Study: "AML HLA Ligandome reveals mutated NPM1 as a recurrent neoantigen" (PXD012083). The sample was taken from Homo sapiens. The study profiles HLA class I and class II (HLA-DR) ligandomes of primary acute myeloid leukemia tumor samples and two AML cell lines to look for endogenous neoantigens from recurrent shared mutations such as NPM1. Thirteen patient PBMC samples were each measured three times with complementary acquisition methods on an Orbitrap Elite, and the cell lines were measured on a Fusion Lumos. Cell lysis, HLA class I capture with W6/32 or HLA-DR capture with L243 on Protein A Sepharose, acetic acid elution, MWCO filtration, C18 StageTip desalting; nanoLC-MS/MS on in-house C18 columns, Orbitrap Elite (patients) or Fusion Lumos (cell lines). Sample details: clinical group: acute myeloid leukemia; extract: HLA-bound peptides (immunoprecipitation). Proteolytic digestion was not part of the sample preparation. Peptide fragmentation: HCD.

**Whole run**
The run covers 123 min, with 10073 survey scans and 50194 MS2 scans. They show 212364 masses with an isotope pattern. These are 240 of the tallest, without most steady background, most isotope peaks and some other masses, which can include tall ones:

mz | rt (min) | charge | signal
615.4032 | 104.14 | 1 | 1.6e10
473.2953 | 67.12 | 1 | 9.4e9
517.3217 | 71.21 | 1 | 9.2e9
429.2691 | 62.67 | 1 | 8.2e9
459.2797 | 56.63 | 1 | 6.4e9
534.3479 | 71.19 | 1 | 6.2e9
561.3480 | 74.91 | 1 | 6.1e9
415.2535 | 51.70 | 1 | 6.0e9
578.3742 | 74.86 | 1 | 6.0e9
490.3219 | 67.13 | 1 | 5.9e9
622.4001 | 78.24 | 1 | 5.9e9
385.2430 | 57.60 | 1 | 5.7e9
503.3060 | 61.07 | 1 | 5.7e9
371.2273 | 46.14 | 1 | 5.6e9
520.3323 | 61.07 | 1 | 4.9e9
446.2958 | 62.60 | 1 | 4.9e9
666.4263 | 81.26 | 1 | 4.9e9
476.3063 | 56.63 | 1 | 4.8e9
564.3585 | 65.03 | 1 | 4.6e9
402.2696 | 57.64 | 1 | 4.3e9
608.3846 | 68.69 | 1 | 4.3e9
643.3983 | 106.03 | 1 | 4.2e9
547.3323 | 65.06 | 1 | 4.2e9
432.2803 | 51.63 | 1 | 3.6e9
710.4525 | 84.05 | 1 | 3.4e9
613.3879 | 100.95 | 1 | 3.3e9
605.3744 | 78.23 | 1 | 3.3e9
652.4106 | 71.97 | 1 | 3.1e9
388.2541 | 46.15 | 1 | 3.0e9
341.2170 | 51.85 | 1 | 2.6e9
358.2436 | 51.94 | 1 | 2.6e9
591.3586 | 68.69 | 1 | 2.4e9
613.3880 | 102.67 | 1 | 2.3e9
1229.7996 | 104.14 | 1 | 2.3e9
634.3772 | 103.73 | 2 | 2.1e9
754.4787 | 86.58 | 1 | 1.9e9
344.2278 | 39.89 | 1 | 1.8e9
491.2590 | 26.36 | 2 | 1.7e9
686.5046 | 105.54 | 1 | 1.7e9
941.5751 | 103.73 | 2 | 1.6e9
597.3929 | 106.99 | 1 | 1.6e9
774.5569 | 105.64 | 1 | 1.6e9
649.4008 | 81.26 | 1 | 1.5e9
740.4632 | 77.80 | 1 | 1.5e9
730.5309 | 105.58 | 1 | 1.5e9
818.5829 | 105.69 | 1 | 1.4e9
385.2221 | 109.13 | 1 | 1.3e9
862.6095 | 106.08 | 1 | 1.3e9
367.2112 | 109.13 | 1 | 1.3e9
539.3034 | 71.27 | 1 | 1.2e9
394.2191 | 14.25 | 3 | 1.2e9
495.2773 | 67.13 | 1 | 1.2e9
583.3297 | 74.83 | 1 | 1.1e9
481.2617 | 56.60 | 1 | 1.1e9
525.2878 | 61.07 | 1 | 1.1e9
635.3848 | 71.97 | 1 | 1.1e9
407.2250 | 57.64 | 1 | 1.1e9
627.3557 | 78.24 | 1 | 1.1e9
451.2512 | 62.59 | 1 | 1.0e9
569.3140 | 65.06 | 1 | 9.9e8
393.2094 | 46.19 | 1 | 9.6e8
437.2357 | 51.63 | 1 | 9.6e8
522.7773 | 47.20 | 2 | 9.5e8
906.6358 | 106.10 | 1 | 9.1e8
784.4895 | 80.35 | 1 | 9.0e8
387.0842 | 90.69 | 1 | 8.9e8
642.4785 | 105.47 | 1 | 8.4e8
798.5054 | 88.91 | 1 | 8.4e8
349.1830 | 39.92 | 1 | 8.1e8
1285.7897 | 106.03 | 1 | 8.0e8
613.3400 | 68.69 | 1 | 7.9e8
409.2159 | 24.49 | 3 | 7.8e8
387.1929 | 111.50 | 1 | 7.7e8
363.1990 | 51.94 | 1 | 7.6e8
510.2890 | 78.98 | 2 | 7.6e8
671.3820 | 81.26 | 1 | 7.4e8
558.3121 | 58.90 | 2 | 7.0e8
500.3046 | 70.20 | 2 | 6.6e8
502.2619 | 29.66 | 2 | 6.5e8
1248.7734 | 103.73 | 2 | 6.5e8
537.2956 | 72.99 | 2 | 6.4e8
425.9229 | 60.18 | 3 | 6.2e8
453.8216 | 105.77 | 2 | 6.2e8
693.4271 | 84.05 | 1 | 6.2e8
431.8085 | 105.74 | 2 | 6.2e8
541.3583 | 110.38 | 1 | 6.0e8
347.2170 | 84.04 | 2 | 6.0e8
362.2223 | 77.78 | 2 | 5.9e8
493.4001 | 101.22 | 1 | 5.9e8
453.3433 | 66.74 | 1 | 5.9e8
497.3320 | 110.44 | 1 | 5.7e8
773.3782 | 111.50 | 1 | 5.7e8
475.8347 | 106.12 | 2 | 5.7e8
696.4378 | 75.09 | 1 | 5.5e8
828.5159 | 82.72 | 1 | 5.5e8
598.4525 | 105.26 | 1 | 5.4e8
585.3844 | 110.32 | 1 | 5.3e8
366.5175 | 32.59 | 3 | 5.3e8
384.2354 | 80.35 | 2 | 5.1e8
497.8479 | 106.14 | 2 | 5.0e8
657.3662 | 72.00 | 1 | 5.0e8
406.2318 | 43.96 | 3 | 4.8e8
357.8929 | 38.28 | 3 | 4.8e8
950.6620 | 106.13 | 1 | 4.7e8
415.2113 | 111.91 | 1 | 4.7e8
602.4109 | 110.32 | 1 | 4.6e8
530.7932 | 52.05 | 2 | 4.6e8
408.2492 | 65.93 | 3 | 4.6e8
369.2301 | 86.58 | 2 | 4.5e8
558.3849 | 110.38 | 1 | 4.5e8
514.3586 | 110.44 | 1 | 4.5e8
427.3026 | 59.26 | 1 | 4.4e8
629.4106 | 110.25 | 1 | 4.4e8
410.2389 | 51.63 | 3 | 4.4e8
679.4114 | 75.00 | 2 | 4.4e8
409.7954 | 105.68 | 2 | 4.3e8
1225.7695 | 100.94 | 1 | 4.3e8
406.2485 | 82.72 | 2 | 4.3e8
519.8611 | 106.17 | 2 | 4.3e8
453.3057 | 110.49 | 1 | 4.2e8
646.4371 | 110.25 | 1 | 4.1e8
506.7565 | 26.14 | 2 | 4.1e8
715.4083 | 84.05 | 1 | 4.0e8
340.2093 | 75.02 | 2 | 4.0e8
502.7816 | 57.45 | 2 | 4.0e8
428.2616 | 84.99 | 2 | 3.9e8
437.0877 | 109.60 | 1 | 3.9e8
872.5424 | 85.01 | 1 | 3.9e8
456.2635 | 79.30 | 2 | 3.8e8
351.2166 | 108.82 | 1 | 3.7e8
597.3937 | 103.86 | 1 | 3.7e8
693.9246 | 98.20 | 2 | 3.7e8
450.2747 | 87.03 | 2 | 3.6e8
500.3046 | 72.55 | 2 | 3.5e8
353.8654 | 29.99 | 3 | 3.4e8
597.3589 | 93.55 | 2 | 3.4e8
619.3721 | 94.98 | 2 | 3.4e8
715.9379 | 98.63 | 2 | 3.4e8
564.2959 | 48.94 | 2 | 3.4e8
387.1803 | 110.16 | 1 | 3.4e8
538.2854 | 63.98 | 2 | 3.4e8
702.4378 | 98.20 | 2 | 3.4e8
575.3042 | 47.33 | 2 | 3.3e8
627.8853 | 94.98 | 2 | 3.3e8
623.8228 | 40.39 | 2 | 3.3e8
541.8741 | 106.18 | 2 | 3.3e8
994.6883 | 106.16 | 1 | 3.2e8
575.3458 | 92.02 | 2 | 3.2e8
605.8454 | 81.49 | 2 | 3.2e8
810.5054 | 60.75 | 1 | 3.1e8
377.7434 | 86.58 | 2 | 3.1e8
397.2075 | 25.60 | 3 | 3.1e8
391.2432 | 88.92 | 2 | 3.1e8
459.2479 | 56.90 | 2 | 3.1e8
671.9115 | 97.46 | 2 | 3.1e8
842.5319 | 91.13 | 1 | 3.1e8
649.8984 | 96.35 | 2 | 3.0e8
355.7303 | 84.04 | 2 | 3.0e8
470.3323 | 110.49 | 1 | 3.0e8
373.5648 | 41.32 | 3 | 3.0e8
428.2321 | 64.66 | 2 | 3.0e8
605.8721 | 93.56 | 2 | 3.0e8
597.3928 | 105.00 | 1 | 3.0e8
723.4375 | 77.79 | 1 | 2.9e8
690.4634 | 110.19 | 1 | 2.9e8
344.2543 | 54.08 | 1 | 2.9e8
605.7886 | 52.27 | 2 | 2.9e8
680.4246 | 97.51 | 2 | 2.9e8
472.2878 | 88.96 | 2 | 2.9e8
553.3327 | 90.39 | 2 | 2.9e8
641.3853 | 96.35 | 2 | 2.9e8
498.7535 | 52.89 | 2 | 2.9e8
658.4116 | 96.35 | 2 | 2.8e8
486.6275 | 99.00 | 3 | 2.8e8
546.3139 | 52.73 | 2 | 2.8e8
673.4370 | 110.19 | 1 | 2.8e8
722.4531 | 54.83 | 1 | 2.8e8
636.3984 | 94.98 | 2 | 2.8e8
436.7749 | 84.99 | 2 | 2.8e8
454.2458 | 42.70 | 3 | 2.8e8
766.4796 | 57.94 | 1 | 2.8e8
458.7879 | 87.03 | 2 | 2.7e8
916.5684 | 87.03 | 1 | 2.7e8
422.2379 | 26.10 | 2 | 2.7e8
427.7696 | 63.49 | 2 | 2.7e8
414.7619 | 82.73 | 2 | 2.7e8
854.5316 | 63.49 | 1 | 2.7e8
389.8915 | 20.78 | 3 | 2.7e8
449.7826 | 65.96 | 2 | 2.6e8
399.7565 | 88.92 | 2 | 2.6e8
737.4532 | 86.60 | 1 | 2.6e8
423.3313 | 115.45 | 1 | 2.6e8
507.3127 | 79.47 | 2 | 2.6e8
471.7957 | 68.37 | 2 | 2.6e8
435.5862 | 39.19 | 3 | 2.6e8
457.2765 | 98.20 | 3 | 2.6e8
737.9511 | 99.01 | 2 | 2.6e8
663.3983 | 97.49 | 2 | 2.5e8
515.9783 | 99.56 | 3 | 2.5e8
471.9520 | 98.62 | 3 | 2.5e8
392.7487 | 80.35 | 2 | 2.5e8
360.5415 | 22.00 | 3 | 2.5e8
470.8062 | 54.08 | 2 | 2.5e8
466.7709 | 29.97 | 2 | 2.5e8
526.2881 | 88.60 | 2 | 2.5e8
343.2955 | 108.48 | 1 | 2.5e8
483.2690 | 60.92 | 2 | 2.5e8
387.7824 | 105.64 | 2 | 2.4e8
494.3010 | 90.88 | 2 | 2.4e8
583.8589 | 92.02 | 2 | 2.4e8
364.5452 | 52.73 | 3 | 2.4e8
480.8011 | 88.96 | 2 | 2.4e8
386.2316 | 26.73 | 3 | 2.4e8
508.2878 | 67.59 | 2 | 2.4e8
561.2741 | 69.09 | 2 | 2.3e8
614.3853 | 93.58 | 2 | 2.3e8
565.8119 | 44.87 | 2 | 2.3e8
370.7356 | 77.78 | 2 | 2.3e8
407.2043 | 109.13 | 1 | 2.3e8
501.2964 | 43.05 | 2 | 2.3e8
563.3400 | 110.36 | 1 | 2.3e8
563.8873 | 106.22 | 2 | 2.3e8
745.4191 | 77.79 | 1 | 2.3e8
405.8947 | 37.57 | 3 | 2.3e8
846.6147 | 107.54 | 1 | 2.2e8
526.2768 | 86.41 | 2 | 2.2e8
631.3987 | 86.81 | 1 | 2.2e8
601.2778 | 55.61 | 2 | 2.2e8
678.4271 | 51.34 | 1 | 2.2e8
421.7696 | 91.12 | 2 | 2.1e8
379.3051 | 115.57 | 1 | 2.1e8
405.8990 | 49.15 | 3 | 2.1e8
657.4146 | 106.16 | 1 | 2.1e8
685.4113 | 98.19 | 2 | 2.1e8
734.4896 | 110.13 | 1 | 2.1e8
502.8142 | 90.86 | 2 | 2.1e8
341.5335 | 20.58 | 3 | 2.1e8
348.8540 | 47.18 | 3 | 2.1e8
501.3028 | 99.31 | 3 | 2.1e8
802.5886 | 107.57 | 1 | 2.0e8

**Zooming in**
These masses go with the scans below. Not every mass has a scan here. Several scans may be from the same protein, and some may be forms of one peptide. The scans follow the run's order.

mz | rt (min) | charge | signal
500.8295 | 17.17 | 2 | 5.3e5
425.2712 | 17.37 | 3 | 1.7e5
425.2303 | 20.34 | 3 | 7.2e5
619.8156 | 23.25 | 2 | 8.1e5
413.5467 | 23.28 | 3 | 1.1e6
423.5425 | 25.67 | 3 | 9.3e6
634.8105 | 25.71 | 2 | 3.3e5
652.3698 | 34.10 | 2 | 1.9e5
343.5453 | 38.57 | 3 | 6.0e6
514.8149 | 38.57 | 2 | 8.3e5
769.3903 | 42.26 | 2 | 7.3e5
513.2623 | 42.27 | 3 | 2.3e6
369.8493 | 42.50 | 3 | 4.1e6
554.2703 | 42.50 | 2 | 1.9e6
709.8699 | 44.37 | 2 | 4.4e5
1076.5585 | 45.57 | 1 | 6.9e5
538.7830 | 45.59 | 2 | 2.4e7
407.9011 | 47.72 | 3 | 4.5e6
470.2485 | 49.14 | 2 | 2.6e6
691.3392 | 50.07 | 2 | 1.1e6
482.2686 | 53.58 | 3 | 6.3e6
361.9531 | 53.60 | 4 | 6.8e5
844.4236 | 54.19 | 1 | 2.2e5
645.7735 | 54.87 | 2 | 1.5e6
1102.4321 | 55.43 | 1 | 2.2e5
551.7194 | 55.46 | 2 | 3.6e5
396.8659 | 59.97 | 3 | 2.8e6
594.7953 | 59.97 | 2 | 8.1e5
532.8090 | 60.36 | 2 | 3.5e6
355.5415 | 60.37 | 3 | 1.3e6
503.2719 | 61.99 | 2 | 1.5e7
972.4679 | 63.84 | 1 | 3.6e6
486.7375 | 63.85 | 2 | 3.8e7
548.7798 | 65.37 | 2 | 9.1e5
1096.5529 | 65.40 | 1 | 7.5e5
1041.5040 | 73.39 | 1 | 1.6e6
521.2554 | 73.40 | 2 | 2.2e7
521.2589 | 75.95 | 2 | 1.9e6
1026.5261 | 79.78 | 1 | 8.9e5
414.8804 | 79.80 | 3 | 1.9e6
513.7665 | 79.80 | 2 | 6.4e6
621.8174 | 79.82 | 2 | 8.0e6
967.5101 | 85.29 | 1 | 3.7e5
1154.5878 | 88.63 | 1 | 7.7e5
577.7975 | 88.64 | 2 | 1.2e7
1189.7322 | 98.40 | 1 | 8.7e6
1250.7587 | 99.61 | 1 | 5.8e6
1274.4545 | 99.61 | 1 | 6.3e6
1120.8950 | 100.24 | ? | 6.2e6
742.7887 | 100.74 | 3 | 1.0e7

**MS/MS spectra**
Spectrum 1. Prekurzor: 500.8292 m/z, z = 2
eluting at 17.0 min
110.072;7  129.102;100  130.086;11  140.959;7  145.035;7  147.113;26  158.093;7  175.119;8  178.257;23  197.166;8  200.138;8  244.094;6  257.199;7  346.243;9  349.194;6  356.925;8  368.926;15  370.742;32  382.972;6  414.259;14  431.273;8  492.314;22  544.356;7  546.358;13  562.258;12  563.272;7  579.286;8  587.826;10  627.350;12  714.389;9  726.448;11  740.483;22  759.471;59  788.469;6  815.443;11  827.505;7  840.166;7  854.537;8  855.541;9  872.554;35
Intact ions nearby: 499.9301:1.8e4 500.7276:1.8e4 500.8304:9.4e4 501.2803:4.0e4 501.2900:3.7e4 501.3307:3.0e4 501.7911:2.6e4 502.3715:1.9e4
Ranked matches:
* KINVTVAKK [high]
Assignments:
- 147.113: y1
- 346.243: y3
- 546.358: y5
- 759.471: y7
- 872.554: y8
- 726.448: b7
- 854.537: b8
- 129.102: y1-H2O
- 130.086: y1-NH3
- 492.314: precursor-NH3(2+)
- 855.541: b8 isotope

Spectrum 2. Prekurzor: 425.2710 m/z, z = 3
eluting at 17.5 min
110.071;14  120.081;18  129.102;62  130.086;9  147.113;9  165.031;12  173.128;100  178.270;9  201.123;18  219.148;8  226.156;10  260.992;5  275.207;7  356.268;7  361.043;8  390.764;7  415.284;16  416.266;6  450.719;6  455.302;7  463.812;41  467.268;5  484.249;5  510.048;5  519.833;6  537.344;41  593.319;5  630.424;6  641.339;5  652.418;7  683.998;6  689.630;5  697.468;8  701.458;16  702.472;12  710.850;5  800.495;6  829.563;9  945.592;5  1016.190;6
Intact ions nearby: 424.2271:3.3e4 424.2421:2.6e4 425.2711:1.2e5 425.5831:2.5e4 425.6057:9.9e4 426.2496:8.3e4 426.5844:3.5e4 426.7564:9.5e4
Ranked matches:
* TVFPKAKQVKK [high]
Assignments:
- 147.113: y1
- 275.207: y2
- 630.424: y5
- 701.458: y6
- 829.563: y7
- 415.284: y7(2+)
- 463.812: y8(2+)
- 537.344: y9(2+)
- 201.123: b2
- 129.102: y1-H2O
- 130.086: y1-NH3
- 356.268: y3-H2O
- 455.302: y8-NH3(2+)
- 173.128: a2
- 226.156: internal PK
- 652.418: internal PKAKQV
- 120.081: immonium F

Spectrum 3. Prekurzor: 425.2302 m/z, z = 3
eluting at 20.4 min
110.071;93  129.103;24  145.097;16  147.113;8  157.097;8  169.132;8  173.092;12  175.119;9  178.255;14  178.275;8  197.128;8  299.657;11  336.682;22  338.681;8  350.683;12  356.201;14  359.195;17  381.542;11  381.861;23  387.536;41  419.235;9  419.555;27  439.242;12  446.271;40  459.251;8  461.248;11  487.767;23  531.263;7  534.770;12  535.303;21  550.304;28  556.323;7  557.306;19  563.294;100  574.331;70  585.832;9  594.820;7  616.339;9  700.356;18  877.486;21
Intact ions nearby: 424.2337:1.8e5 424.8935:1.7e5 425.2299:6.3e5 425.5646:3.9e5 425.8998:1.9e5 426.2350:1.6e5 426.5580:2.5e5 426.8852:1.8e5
Ranked matches:
* RVYSGHQGRTI [fairly high]
Assignments:
- 446.271: y4
- 574.331: y5
- 356.201: y6(2+)
- 419.235: b3
- 563.294: b5
- 700.356: b6
- 350.683: b6(2+)
- 556.323: y5-H2O
- 557.306: y5-NH3
- 535.303: a5
- 419.555: precursor-NH3(3+)
- 110.071: immonium H

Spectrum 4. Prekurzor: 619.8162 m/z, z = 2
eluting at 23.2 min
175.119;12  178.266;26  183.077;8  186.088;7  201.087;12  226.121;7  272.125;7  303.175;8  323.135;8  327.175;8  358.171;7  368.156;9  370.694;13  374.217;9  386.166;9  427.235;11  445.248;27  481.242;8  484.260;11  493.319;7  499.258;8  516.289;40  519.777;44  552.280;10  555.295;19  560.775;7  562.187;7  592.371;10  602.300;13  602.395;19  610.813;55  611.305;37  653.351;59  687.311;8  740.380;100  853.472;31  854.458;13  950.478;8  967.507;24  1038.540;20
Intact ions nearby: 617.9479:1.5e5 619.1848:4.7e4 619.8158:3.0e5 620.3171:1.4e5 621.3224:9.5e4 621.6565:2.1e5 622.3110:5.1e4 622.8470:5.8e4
Ranked matches:
* EAANLSHAAAQR [high]
Assignments:
- 175.119: y1
- 303.175: y2
- 374.217: y3
- 445.248: y4
- 516.289: y5
- 653.351: y6
- 327.175: y6(2+)
- 740.380: y7
- 370.694: y7(2+)
- 853.472: y8
- 427.235: y8(2+)
- 967.507: y9
- 484.260: y9(2+)
- 1038.540: y10
- 519.777: y10(2+)
- 555.295: y11(2+)
- 201.087: b2
- 272.125: b3
- 386.166: b4
- 499.258: b5
- 950.478: y9-NH3
- 183.077: b2-H2O
- 368.156: b4-H2O
- 481.242: b5-H2O
- 358.171: a4
- 610.813: precursor-H2O(2+)
- 611.305: precursor-NH3(2+)
- 186.088: internal AN

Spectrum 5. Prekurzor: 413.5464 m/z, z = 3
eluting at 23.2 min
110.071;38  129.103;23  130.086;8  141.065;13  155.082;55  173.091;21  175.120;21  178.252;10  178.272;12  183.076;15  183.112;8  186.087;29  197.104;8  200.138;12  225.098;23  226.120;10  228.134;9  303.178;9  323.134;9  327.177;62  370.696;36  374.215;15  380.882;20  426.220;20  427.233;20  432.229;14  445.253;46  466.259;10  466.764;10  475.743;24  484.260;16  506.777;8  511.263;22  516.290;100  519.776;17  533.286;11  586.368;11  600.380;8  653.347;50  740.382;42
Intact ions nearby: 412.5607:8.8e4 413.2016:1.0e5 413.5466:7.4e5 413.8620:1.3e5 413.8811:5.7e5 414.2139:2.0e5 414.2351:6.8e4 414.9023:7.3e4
Same neutral mass as scan 4, in a different charge state and at about the same time. Recurring here: that scan's y5, y6, y6(2+), y7, y7(2+), y8(2+), y9(2+) and y10(2+).
Ranked matches:
* EAANLSHAAAQR [high]
Assignments:
- 175.120: y1
- 303.178: y2
- 374.215: y3
- 445.253: y4
- 516.290: y5
- 653.347: y6
- 327.177: y6(2+)
- 740.382: y7
- 370.696: y7(2+)
- 427.233: y8(2+)
- 484.260: y9(2+)
- 519.776: y10(2+)
- 475.743: y9-NH3(2+)
- 511.263: y10-NH3(2+)
- 183.076: b2-H2O
- 173.091: a2
- 186.087: internal AN
- 197.104: internal SH-CO
- 200.138: internal NL-CO
- 225.098: internal SH
- 228.134: internal NL
- 110.071: immonium H

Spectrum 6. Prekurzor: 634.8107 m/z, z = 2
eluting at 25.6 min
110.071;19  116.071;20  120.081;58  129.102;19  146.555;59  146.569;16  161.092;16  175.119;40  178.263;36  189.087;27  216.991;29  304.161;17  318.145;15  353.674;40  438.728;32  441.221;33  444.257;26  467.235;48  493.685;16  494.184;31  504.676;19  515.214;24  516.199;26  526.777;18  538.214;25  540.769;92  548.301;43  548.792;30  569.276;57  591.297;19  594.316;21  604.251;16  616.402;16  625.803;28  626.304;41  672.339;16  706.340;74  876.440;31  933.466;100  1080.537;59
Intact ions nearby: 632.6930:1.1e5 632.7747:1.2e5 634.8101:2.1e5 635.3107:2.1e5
Ranked matches:
* STFGGLHQHER [high]
Assignments:
- 175.119: y1
- 304.161: y2
- 441.221: y3
- 569.276: y4
- 706.340: y5
- 353.674: y5(2+)
- 876.440: y7
- 438.728: y7(2+)
- 933.466: y8
- 467.235: y8(2+)
- 1080.537: y9
- 540.769: y9(2+)
- 591.297: y10(2+)
- 189.087: b2
- 318.145: b3-H2O
- 161.092: a2
- 625.803: precursor-H2O(2+)
- 626.304: precursor-NH3(2+)
- 110.071: immonium H
- 120.081: immonium F

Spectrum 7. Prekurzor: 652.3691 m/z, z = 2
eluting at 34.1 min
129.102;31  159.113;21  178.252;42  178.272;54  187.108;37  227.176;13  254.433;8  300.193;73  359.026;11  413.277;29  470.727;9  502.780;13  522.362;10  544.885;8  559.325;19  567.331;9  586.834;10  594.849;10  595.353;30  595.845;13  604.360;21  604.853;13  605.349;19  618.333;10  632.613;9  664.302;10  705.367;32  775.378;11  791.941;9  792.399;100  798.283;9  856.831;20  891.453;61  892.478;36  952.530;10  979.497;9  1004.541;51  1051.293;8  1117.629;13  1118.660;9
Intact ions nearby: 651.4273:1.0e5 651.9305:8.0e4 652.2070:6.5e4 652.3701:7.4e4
Ranked matches:
* SVILVSSGSRGNK [high]
Assignments:
- 618.333: y6
- 705.367: y7
- 792.399: y8
- 1004.541: y10
- 502.780: y10(2+)
- 1117.629: y11
- 559.325: y11(2+)
- 187.108: b2
- 300.193: b3
- 413.277: b4
- 129.102: y1-H2O
- 775.378: y8-NH3
- 159.113: a2
- 227.176: internal IL

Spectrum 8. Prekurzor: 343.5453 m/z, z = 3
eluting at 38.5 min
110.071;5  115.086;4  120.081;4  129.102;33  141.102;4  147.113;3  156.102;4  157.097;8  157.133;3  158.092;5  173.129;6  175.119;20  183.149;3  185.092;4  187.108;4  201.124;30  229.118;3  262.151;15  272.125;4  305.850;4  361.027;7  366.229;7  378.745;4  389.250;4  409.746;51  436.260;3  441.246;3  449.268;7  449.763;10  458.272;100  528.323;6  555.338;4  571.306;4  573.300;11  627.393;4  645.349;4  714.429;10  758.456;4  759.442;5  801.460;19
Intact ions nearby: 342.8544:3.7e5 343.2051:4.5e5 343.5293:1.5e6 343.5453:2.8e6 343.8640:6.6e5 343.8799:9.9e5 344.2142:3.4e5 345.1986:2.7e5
Ranked matches:
* IPSSVRITR [high]
Assignments:
- 175.119: y1
- 389.250: y3
- 366.229: y6(2+)
- 409.746: y7(2+)
- 458.272: y8(2+)
- 305.850: y8(3+)
- 158.092: y1-NH3
- 528.323: y4-NH3
- 627.393: y5-NH3
- 714.429: y6-NH3
- 801.460: y7-NH3
- 449.268: y8-H2O(2+)
- 449.763: y8-NH3(2+)
- 183.149: a2
- 157.097: internal PS-CO
- 185.092: internal PS
- 187.108: internal SV
- 272.125: internal PSS

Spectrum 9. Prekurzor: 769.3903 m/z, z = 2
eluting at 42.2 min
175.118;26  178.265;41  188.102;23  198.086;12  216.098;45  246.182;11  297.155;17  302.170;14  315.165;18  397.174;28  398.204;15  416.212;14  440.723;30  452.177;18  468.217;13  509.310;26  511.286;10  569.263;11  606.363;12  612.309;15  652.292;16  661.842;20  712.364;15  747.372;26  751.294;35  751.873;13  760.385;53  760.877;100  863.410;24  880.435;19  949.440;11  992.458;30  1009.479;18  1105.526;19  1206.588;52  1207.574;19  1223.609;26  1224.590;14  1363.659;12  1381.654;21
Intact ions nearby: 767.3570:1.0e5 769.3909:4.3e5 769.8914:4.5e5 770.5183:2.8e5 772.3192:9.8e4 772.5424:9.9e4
Ranked matches:
* NTVTIESNSGGFRR [high]
Assignments:
- 175.118: y1
- 880.435: y8
- 440.723: y8(2+)
- 1009.479: y9
- 1223.609: y11
- 612.309: y11(2+)
- 661.842: y12(2+)
- 712.364: y13(2+)
- 216.098: b2
- 315.165: b3
- 416.212: b4
- 1363.659: b13
- 863.410: y8-NH3
- 992.458: y9-NH3
- 1105.526: y10-NH3
- 1206.588: y11-NH3
- 198.086: b2-H2O
- 297.155: b3-H2O
- 398.204: b4-H2O
- 511.286: b5-H2O
- 188.102: a2
- 760.385: precursor-H2O(2+)
- 760.877: precursor-NH3(2+)
- 302.170: internal TVT

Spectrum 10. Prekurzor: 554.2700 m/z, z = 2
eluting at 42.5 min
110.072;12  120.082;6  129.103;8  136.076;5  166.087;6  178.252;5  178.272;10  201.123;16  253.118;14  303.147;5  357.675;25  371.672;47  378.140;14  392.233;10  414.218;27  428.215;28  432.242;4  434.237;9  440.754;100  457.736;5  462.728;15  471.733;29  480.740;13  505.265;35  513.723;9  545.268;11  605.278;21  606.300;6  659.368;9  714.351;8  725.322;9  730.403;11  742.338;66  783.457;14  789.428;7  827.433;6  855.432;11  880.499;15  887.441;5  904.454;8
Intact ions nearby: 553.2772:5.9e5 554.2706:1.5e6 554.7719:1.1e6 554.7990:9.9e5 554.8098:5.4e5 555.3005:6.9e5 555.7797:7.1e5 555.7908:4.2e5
Ranked matches:
* [Gln->pyro-Glu]-QEHARHISF [high]
Assignments:
- 166.087: y1
- 253.118: y2
- 659.368: y5
- 730.403: y6
- 434.237: y7(2+)
- 378.140: b3
- 605.278: b5
- 303.147: b5(2+)
- 742.338: b6
- 371.672: b6(2+)
- 855.432: b7
- 428.215: b7(2+)
- 471.733: b8(2+)
- 725.322: b6-NH3
- 462.728: b8-H2O(2+)
- 714.351: a6
- 827.433: a7
- 545.268: precursor-H2O(2+)
- 201.123: internal IS
- 110.072: immonium H
- 120.082: immonium F

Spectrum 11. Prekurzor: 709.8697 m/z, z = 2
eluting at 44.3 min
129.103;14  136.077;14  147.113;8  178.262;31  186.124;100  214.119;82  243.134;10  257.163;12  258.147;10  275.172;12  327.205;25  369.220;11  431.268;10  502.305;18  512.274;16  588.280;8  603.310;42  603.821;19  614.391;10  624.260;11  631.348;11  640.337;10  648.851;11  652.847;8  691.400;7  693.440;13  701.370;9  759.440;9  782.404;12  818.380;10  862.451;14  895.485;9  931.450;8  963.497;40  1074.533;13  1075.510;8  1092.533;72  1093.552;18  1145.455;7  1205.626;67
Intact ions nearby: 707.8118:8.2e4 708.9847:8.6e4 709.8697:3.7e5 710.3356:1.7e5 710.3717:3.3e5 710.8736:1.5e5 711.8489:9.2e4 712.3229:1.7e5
Ranked matches:
* NVIETCKEAGVQK [high]
Assignments:
- 147.113: y1
- 275.172: y2
- 431.268: y4
- 502.305: y5
- 631.348: y6
- 759.440: y7
- 862.451: y8
- 963.497: y9
- 1092.533: y10
- 1205.626: y11
- 603.310: y11(2+)
- 652.847: y12(2+)
- 214.119: b2
- 327.205: b3
- 129.103: y1-H2O
- 257.163: y2-H2O
- 258.147: y2-NH3
- 1074.533: y10-H2O
- 1075.510: y10-NH3
- 186.124: a2
- 243.134: internal IE

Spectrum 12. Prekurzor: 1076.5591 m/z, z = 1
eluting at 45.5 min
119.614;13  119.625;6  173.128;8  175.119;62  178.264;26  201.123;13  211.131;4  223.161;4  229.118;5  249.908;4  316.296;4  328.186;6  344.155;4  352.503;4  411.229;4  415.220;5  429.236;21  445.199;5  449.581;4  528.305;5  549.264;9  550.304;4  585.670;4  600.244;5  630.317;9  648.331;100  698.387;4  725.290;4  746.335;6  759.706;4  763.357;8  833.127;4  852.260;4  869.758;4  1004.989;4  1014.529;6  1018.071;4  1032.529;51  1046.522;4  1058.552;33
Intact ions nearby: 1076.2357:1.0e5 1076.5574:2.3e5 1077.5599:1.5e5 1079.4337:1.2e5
Ranked matches:
* TVIDVSTADR [high]
Assignments:
- 175.119: y1
- 549.264: y5
- 648.331: y6
- 763.357: y7
- 201.123: b2
- 429.236: b4
- 528.305: b5
- 630.317: y6-H2O
- 746.335: y7-NH3
- 173.128: a2
- 1058.552: precursor-H2O
- 229.118: internal ID
- 328.186: internal VID
- 415.220: internal IDVS

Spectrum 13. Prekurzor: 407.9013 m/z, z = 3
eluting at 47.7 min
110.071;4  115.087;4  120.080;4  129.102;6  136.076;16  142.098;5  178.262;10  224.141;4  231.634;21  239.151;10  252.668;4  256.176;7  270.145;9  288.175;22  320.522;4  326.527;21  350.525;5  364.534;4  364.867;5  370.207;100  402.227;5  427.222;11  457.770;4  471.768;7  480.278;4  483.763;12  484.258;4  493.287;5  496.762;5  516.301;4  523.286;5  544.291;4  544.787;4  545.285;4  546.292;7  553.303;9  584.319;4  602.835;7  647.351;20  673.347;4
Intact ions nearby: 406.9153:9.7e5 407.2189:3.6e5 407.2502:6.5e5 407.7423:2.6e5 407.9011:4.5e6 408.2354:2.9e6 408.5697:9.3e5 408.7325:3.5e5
Ranked matches:
* VRIYDRRML [high]
Assignments:
- 288.175: y4(2+)
- 427.222: y6(2+)
- 483.763: y7(2+)
- 256.176: b2
- 647.351: b5
- 402.227: b6(2+)
- 480.278: b7(2+)
- 673.347: y5-NH3
- 553.303: y8-NH3(2+)
- 239.151: b2-NH3
- 120.080: b2-NH3(2+)
- 471.768: b7-NH3(2+)
- 136.076: immonium Y

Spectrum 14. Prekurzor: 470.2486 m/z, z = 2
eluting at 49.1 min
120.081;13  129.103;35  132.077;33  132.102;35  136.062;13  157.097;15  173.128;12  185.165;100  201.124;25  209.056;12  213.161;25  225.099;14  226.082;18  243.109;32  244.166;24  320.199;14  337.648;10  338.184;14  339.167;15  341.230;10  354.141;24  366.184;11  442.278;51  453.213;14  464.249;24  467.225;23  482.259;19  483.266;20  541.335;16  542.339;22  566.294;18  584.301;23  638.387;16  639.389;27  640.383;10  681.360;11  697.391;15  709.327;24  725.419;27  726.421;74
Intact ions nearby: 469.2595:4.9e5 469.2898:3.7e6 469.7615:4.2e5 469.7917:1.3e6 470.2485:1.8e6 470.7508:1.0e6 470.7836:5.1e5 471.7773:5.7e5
Ranked matches:
* QNLSEHVL [medium]
Assignments:
- 132.102: y1
- 584.301: y5
- 697.391: y6
- 243.109: b2
- 709.327: b6
- 213.161: y2-H2O
- 566.294: y5-H2O
- 225.099: b2-H2O
- 226.082: b2-NH3
- 338.184: b3-H2O
- 339.167: b3-NH3
- 354.141: internal SEH
- 467.225: internal LSEH

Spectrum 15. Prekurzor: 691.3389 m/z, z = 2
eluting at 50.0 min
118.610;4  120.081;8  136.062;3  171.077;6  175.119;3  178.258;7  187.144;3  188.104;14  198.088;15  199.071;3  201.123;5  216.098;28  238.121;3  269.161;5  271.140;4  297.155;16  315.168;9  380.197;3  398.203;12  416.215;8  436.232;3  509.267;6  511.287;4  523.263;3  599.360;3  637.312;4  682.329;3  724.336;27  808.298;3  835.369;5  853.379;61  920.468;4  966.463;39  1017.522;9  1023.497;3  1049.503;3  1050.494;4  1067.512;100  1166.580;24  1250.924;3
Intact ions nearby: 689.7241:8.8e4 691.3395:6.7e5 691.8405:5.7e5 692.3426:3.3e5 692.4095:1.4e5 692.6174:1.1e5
Against scan 9, the neutral mass is about 156.10 Da lighter. Recurring here: that scan's b2, b3, b4 and y1. Moved by the same mass: scan 9's y8 to 724.336 (y7 here), y9 to 853.379 (y8 here), y11 to 1067.512 (y10 here).
Ranked matches:
* NTVTIESNSGGFR [high]
Assignments:
- 175.119: y1
- 436.232: y4
- 523.263: y5
- 637.312: y6
- 724.336: y7
- 853.379: y8
- 966.463: y9
- 1067.512: y10
- 1166.580: y11
- 216.098: b2
- 315.168: b3
- 416.215: b4
- 835.369: y8-H2O
- 1049.503: y10-H2O
- 1050.494: y10-NH3
- 198.088: b2-H2O
- 199.071: b2-NH3
- 297.155: b3-H2O
- 398.203: b4-H2O
- 511.287: b5-H2O
- 188.104: a2
- 682.329: precursor-H2O(2+)
- 201.123: internal TV
- 120.081: immonium F

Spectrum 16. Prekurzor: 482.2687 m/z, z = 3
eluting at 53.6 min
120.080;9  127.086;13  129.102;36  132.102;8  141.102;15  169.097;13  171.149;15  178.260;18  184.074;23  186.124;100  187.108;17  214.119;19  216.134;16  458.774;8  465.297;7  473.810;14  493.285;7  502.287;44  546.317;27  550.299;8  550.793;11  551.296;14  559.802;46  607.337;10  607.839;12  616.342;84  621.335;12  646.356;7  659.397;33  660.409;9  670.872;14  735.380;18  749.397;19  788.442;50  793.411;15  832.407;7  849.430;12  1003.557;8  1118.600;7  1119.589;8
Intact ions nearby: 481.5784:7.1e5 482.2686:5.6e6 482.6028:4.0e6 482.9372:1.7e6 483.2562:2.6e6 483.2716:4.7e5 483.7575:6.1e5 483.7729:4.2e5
Ranked matches:
* NVIDSKELWRGK [high]
Assignments:
- 546.317: y4
- 659.397: y5
- 788.442: y6
- 458.774: y7(2+)
- 1003.557: y8
- 502.287: y8(2+)
- 1118.600: y9
- 559.802: y9(2+)
- 616.342: y10(2+)
- 214.119: b2
- 621.335: b10(2+)
- 129.102: y1-H2O
- 187.108: y2-NH3
- 493.285: y8-H2O(2+)
- 550.793: y9-H2O(2+)
- 551.296: y9-NH3(2+)
- 607.337: y10-H2O(2+)
- 607.839: y10-NH3(2+)
- 186.124: a2
- 216.134: internal SK

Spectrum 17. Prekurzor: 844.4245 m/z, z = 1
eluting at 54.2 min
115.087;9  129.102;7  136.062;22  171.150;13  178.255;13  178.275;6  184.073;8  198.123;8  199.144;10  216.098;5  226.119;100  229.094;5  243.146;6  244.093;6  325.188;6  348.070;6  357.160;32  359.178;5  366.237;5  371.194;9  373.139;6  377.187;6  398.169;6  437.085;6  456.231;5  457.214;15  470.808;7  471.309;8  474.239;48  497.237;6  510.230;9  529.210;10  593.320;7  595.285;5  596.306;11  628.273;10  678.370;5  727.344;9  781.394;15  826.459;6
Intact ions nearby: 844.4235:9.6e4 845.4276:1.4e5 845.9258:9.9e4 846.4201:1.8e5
Ranked matches:
* VVGDPQMV [high]
Assignments:
- 377.187: y3
- 474.239: y4
- 199.144: b2
- 371.194: b4
- 596.306: b6
- 727.344: b7
- 359.178: y3-H2O
- 456.231: y4-H2O
- 457.214: y4-NH3
- 628.273: y6-H2O
- 171.150: a2
- 357.160: internal PQM
- 398.169: internal GDPQ

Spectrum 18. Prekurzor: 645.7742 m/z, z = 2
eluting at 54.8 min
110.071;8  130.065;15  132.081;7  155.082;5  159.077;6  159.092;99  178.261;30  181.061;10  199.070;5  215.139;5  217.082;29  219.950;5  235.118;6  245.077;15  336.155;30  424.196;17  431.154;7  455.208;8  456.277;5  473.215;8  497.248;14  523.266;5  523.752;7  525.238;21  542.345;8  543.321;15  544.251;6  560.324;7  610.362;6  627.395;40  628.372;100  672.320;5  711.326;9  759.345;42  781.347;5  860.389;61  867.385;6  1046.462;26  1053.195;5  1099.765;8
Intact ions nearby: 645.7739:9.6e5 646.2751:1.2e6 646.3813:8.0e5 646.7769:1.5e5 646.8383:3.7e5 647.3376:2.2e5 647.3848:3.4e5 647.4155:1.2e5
Ranked matches:
* DEWTSQAHPGY [high]
Assignments:
- 336.155: y3
- 473.215: y4
- 544.251: y5
- 759.345: y7
- 860.389: y8
- 1046.462: y9
- 245.077: b2
- 431.154: b3
- 217.082: a2
- 155.082: internal PG
- 235.118: internal HP
- 424.196: internal SQAH
- 110.071: immonium H
- 159.092: immonium W

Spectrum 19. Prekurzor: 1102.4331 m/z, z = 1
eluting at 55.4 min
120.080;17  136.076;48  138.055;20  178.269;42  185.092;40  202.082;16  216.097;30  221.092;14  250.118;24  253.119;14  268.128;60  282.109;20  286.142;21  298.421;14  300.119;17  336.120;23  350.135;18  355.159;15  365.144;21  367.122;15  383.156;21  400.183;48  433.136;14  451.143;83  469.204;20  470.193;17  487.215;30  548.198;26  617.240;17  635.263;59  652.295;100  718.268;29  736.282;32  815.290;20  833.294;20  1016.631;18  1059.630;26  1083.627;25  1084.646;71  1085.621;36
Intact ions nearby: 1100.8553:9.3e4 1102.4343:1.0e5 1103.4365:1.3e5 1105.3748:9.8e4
Ranked matches:
* YGDDPSTNSF [fairly high]
Assignments:
- 253.119: y2
- 652.295: y6
- 221.092: b2
- 336.120: b3
- 451.143: b4
- 548.198: b5
- 736.282: b7
- 635.263: y6-NH3
- 718.268: b7-H2O
- 833.294: b8-NH3
- 268.128: internal PST-H2O
- 282.109: internal DPS-H2O
- 286.142: internal PST
- 300.119: internal DPS
- 400.183: internal PSTN
- 487.215: internal PSTNS
- 120.080: immonium F
- 136.076: immonium Y

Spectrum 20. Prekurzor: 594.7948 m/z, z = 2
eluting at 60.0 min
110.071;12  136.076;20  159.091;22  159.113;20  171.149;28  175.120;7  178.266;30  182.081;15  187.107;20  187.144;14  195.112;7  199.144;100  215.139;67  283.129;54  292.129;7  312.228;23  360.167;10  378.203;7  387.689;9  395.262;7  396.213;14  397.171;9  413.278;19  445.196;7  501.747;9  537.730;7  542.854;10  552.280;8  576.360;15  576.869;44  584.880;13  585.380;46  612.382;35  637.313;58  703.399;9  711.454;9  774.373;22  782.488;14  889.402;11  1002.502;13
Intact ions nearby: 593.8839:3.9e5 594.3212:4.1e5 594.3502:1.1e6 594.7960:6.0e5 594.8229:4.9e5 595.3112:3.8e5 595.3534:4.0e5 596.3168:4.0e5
Ranked matches:
* SVLDHPFMSR [high]
Assignments:
- 175.120: y1
- 637.313: y5
- 774.373: y6
- 387.689: y6(2+)
- 889.402: y7
- 501.747: y8(2+)
- 187.107: b2
- 552.280: b5
- 159.113: a2
- 110.071: immonium H

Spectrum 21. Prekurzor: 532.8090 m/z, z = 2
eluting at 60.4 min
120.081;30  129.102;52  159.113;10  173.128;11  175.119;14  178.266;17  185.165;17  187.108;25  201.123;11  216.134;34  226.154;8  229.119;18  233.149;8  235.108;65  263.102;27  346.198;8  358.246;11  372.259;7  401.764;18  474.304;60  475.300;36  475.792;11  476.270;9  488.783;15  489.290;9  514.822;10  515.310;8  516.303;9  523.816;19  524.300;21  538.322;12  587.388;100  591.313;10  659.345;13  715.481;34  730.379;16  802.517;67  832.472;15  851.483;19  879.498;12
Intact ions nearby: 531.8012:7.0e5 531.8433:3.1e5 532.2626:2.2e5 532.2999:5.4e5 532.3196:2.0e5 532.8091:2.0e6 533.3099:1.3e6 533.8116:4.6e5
Ranked matches:
* DFSKISIVR [high]
Assignments:
- 175.119: y1
- 474.304: y4
- 587.388: y5
- 715.481: y6
- 358.246: y6(2+)
- 802.517: y7
- 401.764: y7(2+)
- 475.300: y8(2+)
- 263.102: b2
- 591.313: b5
- 235.108: a2
- 524.300: precursor-NH3(2+)
- 173.128: internal IS-CO
- 201.123: internal IS
- 216.134: internal SK
- 120.081: immonium F

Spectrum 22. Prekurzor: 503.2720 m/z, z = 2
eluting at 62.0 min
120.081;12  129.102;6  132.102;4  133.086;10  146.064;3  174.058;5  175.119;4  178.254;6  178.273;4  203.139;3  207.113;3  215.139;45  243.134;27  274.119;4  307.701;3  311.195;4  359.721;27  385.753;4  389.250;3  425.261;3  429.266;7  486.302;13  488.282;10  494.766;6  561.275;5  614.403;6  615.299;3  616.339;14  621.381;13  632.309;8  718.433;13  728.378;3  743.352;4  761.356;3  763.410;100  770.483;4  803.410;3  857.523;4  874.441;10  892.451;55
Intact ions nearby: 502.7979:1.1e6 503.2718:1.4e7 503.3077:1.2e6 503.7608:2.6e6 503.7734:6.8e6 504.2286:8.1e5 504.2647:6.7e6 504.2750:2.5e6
Ranked matches:
* LEFQREAI [low]
* IEFQREAL [low]
Mass alone cannot separate the I and L versions.
Assignments, assuming the first:
- 132.102: y1
- 203.139: y2
- 488.282: y4
- 616.339: y5
- 763.410: y6
- 892.451: y7
- 243.134: b2
- 803.410: b6
- 874.441: b7
- 215.139: a2
- 561.275: internal EFQR
- 120.081: immonium F

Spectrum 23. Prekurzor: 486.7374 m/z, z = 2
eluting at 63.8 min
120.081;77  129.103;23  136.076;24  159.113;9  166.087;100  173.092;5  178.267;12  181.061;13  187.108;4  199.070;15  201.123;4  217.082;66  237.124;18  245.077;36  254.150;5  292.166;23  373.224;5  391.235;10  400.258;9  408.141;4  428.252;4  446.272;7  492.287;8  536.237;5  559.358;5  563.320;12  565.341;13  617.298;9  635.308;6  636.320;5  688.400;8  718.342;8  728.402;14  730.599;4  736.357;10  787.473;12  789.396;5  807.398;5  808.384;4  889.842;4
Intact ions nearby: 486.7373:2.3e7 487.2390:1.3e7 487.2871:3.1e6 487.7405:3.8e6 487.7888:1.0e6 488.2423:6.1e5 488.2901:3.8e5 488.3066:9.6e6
Ranked matches:
* DEYKVTAF [high]
Assignments:
- 166.087: y1
- 237.124: y2
- 565.341: y5
- 728.402: y6
- 245.077: b2
- 408.141: b3
- 536.237: b4
- 635.308: b5
- 736.357: b6
- 807.398: b7
- 617.298: b5-H2O
- 718.342: b6-H2O
- 217.082: a2
- 173.092: internal TA
- 201.123: internal VT
- 292.166: internal YK
- 391.235: internal YKV
- 400.258: internal KVTA
- 492.287: internal YKVT
- 120.081: immonium F
- 136.076: immonium Y

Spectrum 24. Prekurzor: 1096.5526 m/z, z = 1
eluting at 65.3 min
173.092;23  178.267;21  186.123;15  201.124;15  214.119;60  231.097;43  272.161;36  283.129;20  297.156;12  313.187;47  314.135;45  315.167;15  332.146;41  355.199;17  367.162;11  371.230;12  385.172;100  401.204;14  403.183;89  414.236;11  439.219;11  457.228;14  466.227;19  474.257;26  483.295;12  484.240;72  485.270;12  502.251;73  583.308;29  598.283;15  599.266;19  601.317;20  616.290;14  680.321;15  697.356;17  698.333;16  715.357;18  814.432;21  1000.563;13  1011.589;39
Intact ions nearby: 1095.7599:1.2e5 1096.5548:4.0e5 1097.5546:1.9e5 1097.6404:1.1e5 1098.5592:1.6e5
Ranked matches:
* TETAVVNVTY [high]
Assignments:
- 283.129: y2
- 231.097: b2
- 332.146: b3
- 403.183: b4
- 502.251: b5
- 601.317: b6
- 715.357: b7
- 814.432: b8
- 484.240: b5-H2O
- 583.308: b6-H2O
- 697.356: b7-H2O
- 698.333: b7-NH3
- 474.257: a5
- 173.092: internal TA
- 186.123: internal VN-CO
- 201.124: internal VT
- 214.119: internal VN
- 272.161: internal TAV
- 297.156: internal NVT-H2O
- 313.187: internal VVN
- 315.167: internal NVT
- 371.230: internal TAVV
- 401.204: internal ETAV
- 414.236: internal VNVT

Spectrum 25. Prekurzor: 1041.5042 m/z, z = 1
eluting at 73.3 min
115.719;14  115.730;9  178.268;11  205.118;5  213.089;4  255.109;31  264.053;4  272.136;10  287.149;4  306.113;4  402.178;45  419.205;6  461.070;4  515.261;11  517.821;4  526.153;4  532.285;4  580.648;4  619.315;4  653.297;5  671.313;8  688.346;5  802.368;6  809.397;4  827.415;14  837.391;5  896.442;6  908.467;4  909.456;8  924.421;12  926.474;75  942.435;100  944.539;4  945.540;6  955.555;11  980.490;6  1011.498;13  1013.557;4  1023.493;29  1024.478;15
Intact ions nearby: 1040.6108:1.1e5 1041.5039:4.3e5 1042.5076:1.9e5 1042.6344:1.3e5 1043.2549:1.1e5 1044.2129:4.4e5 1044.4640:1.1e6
Ranked matches:
* DRFLSSMSV [high]
Assignments:
- 205.118: y2
- 926.474: y8
- 272.136: b2
- 419.205: b3
- 532.285: b4
- 619.315: b5
- 837.391: b7
- 924.421: b8
- 908.467: y8-H2O
- 909.456: y8-NH3
- 515.261: b4-NH3
- 688.346: b6-H2O
- 809.397: a7
- 1023.493: precursor-H2O
- 1024.478: precursor-NH3
- 306.113: internal SSM

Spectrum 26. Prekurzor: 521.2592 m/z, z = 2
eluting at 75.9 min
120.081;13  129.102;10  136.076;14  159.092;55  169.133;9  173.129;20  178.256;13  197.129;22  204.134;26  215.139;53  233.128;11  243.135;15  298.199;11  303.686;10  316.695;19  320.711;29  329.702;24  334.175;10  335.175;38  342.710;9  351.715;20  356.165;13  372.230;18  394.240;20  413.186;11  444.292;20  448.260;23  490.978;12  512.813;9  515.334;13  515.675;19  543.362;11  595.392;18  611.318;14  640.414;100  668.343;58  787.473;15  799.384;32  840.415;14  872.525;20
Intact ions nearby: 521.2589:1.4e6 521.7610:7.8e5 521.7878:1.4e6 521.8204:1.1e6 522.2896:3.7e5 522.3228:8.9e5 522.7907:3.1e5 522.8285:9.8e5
Ranked matches:
* ELMGYIMGK [high]
Assignments:
- 204.134: y2
- 335.175: y3
- 448.260: y4
- 611.318: y5
- 668.343: y6
- 799.384: y7
- 243.135: b2
- 129.102: y1-H2O
- 356.165: b3-H2O
- 413.186: b4-H2O
- 215.139: a2
- 334.175: internal GYI
- 136.076: immonium Y

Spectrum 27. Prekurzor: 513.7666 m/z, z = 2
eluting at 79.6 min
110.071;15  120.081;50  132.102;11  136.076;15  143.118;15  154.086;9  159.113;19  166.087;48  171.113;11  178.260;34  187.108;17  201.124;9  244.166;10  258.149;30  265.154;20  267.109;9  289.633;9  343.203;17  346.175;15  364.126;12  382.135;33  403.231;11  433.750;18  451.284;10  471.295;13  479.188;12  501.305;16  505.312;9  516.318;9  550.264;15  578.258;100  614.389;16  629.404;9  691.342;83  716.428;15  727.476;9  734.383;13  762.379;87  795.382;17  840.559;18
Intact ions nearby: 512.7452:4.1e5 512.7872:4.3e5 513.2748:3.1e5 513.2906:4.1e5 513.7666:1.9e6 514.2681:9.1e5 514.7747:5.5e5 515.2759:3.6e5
Ranked matches:
* HEDPVIAVF [high]
Assignments:
- 166.087: y1
- 265.154: y2
- 267.109: b2
- 382.135: b3
- 479.188: b4
- 578.258: b5
- 289.633: b5(2+)
- 691.342: b6
- 346.175: b6(2+)
- 762.379: b7
- 364.126: b3-H2O
- 550.264: a5
- 734.383: a7
- 143.118: internal AV-CO
- 171.113: internal AV
- 110.071: immonium H
- 120.081: immonium F

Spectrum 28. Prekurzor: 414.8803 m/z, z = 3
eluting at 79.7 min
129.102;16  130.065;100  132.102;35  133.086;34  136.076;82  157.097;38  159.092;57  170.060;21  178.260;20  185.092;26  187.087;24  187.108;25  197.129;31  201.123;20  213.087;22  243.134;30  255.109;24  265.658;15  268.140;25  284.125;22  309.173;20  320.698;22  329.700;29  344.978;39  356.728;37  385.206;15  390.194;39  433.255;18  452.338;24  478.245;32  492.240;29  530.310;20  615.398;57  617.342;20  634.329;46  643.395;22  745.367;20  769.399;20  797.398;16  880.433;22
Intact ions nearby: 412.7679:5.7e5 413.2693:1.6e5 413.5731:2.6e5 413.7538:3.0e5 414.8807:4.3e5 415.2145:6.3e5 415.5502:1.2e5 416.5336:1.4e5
Ranked matches:
* DRFSKYWQL [high]
Assignments:
- 132.102: y1
- 634.329: b5
- 797.398: b6
- 492.240: b7(2+)
- 243.134: y2-NH3
- 255.109: b2-NH3
- 390.194: b6-H2O(2+)
- 769.399: a6
- 478.245: internal KYW
- 136.076: immonium Y
- 159.092: immonium W

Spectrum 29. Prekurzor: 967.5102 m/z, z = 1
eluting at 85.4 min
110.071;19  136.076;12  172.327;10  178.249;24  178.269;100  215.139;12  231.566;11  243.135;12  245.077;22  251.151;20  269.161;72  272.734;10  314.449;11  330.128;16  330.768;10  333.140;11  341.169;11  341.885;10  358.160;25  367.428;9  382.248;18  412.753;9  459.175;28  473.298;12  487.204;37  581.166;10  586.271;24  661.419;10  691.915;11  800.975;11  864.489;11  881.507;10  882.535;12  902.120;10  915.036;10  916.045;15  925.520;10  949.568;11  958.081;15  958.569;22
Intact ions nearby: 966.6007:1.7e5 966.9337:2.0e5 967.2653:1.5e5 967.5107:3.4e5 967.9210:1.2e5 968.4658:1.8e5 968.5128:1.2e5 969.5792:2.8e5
Ranked matches:
* DELEVIHL [medium]
* DEELVLHL [very low]
Another sequence also explains some of the peaks.
Assignments, assuming the first:
- 269.161: y2
- 382.248: y3
- 245.077: b2
- 358.160: b3
- 487.204: b4
- 586.271: b5
- 251.151: y2-H2O
- 110.071: immonium H

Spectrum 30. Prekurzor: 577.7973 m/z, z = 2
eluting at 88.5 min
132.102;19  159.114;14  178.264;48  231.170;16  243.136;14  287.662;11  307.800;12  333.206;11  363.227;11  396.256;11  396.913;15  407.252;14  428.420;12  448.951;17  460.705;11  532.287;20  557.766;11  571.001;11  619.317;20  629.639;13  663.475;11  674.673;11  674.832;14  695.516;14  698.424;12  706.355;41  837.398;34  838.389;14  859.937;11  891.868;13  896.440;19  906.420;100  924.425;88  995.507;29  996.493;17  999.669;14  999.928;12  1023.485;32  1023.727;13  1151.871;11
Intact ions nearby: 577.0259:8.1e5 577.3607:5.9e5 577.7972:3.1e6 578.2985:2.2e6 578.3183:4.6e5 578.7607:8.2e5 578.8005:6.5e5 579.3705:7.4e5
Compared with scan 25, this peptide measures about 113.08 Da heavier. The peaks in common include that scan's b4, b5, b7 and b8.
Ranked matches:
* DRFLSSMSVL [high]
Assignments:
- 132.102: y1
- 231.170: y2
- 532.287: b4
- 619.317: b5
- 706.355: b6
- 837.398: b7
- 924.425: b8
- 1023.485: b9
- 906.420: b8-H2O

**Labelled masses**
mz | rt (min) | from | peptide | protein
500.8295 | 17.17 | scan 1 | KINVTVAKK | RBM28
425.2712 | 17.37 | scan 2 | TVFPKAKQVKK | DDX21
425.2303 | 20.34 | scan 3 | RVYSGHQGRTI | DDX21
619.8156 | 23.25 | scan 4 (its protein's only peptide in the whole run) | EAANLSHAAAQR | HMX3 (rests on one peptide)
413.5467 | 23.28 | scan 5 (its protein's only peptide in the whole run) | EAANLSHAAAQR | HMX3 (rests on one peptide)
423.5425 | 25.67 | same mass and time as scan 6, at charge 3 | STFGGLHQHER | TCF3
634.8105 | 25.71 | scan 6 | STFGGLHQHER | TCF3
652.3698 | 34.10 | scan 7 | SVILVSSGSRGNK | NPRL3
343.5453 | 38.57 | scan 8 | IPSSVRITR | DLGAP5
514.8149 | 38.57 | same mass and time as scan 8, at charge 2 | IPSSVRITR | DLGAP5
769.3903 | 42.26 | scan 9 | NTVTIESNSGGFRR | RNF6
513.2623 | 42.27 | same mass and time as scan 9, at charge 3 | NTVTIESNSGGFRR | RNF6
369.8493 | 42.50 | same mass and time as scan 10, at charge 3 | [Gln->pyro-Glu]-QEHARHISF | DLGAP5
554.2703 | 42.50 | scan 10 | [Gln->pyro-Glu]-QEHARHISF | DLGAP5
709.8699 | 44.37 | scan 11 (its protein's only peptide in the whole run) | NVIETCKEAGVQK | NSDHL (rests on one peptide)
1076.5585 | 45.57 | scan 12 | TVIDVSTADR | GEMIN4
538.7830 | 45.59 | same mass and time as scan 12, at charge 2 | TVIDVSTADR | GEMIN4
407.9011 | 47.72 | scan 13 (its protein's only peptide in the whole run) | VRIYDRRML | DCAF6 (rests on one peptide)
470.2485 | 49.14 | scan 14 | QNLSEHVL (uncertain) | -
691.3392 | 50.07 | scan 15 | NTVTIESNSGGFR | RNF6
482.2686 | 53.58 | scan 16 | NVIDSKELWRGK | MTBP
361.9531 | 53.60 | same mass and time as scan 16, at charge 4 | NVIDSKELWRGK | MTBP
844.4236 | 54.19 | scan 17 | VVGDPQMV | TCF3
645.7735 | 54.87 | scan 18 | DEWTSQAHPGY | GEMIN4
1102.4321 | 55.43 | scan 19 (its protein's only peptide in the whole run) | YGDDPSTNSF | PGAP4 (rests on one peptide)
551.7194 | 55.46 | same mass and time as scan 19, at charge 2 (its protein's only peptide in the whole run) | YGDDPSTNSF | PGAP4 (rests on one peptide)
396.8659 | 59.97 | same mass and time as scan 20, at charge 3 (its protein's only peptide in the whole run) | SVLDHPFMSR | PLK4 (rests on one peptide)
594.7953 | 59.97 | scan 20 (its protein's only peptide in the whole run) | SVLDHPFMSR | PLK4 (rests on one peptide)
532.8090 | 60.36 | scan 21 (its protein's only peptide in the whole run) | DFSKISIVR | TACC1 (rests on one peptide)
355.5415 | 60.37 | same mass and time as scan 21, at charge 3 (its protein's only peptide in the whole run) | DFSKISIVR | TACC1 (rests on one peptide)
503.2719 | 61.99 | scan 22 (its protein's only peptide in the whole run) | LEFQREAI (I or L uncertain) | CHMP4A (or a close relative) (rests on one peptide)
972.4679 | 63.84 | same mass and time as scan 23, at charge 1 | DEYKVTAF | EMC1
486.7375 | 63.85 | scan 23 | DEYKVTAF | EMC1
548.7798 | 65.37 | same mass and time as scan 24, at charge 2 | TETAVVNVTY | IGF2BP2
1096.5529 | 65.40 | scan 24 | TETAVVNVTY | IGF2BP2
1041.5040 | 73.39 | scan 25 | DRFLSSMSV | CCNA2
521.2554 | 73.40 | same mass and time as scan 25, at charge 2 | DRFLSSMSV | CCNA2
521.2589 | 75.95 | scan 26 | ELMGYIMGK | NAA20
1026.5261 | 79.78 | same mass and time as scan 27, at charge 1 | HEDPVIAVF | NPRL3
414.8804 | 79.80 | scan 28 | DRFSKYWQL | GEMIN4
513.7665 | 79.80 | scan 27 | HEDPVIAVF | NPRL3
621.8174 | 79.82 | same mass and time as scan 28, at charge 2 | DRFSKYWQL | GEMIN4
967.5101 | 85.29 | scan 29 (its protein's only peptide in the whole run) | DELEVIHL (uncertain) | RO60, if the peptide is right (rests on one peptide)
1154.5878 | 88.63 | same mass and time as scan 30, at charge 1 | DRFLSSMSVL | CCNA2
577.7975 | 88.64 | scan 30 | DRFLSSMSVL | CCNA2
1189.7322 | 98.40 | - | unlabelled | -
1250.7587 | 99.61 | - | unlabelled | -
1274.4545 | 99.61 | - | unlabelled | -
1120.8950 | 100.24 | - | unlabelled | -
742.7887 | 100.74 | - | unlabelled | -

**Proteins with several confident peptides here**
- Scans 2 and 3: 2 peptides of Nucleolar RNA helicase 2 (DDX21, Q9NR30). These scans cover residues 50-60 and 432-442 of its 783 residues.
- Scans 6 and 17: 2 peptides of Transcription factor E2-alpha (TCF3, P15923). These scans cover residues 263-273 and 629-636 of its 654 residues.
- Scans 7 and 27: 2 peptides of GATOR1 complex protein NPRL3 (NPRL3, Q12980). These scans cover residues 9-21 and 556-564 of its 569 residues.
- Scans 8 and 10: 2 peptides of Disks large-associated protein 5 (DLGAP5, Q15398). These scans cover residues 146-154 and 823-831 of its 846 residues.
- Scans 9 and 15: 2 peptides of E3 ubiquitin-protein ligase RNF6 (RNF6, Q9Y252). These scans cover residues 430-443 of its 685 residues.
- Scans 12, 18 and 28: 3 peptides of Gem-associated protein 4 (GEMIN4, P57678). These scans cover residues 460-469, 706-714 and 799-809 of its 1058 residues.
- Scans 25 and 30: 2 peptides of Cyclin-A2 (CCNA2, P20248). These scans cover residues 240-249 of its 432 residues.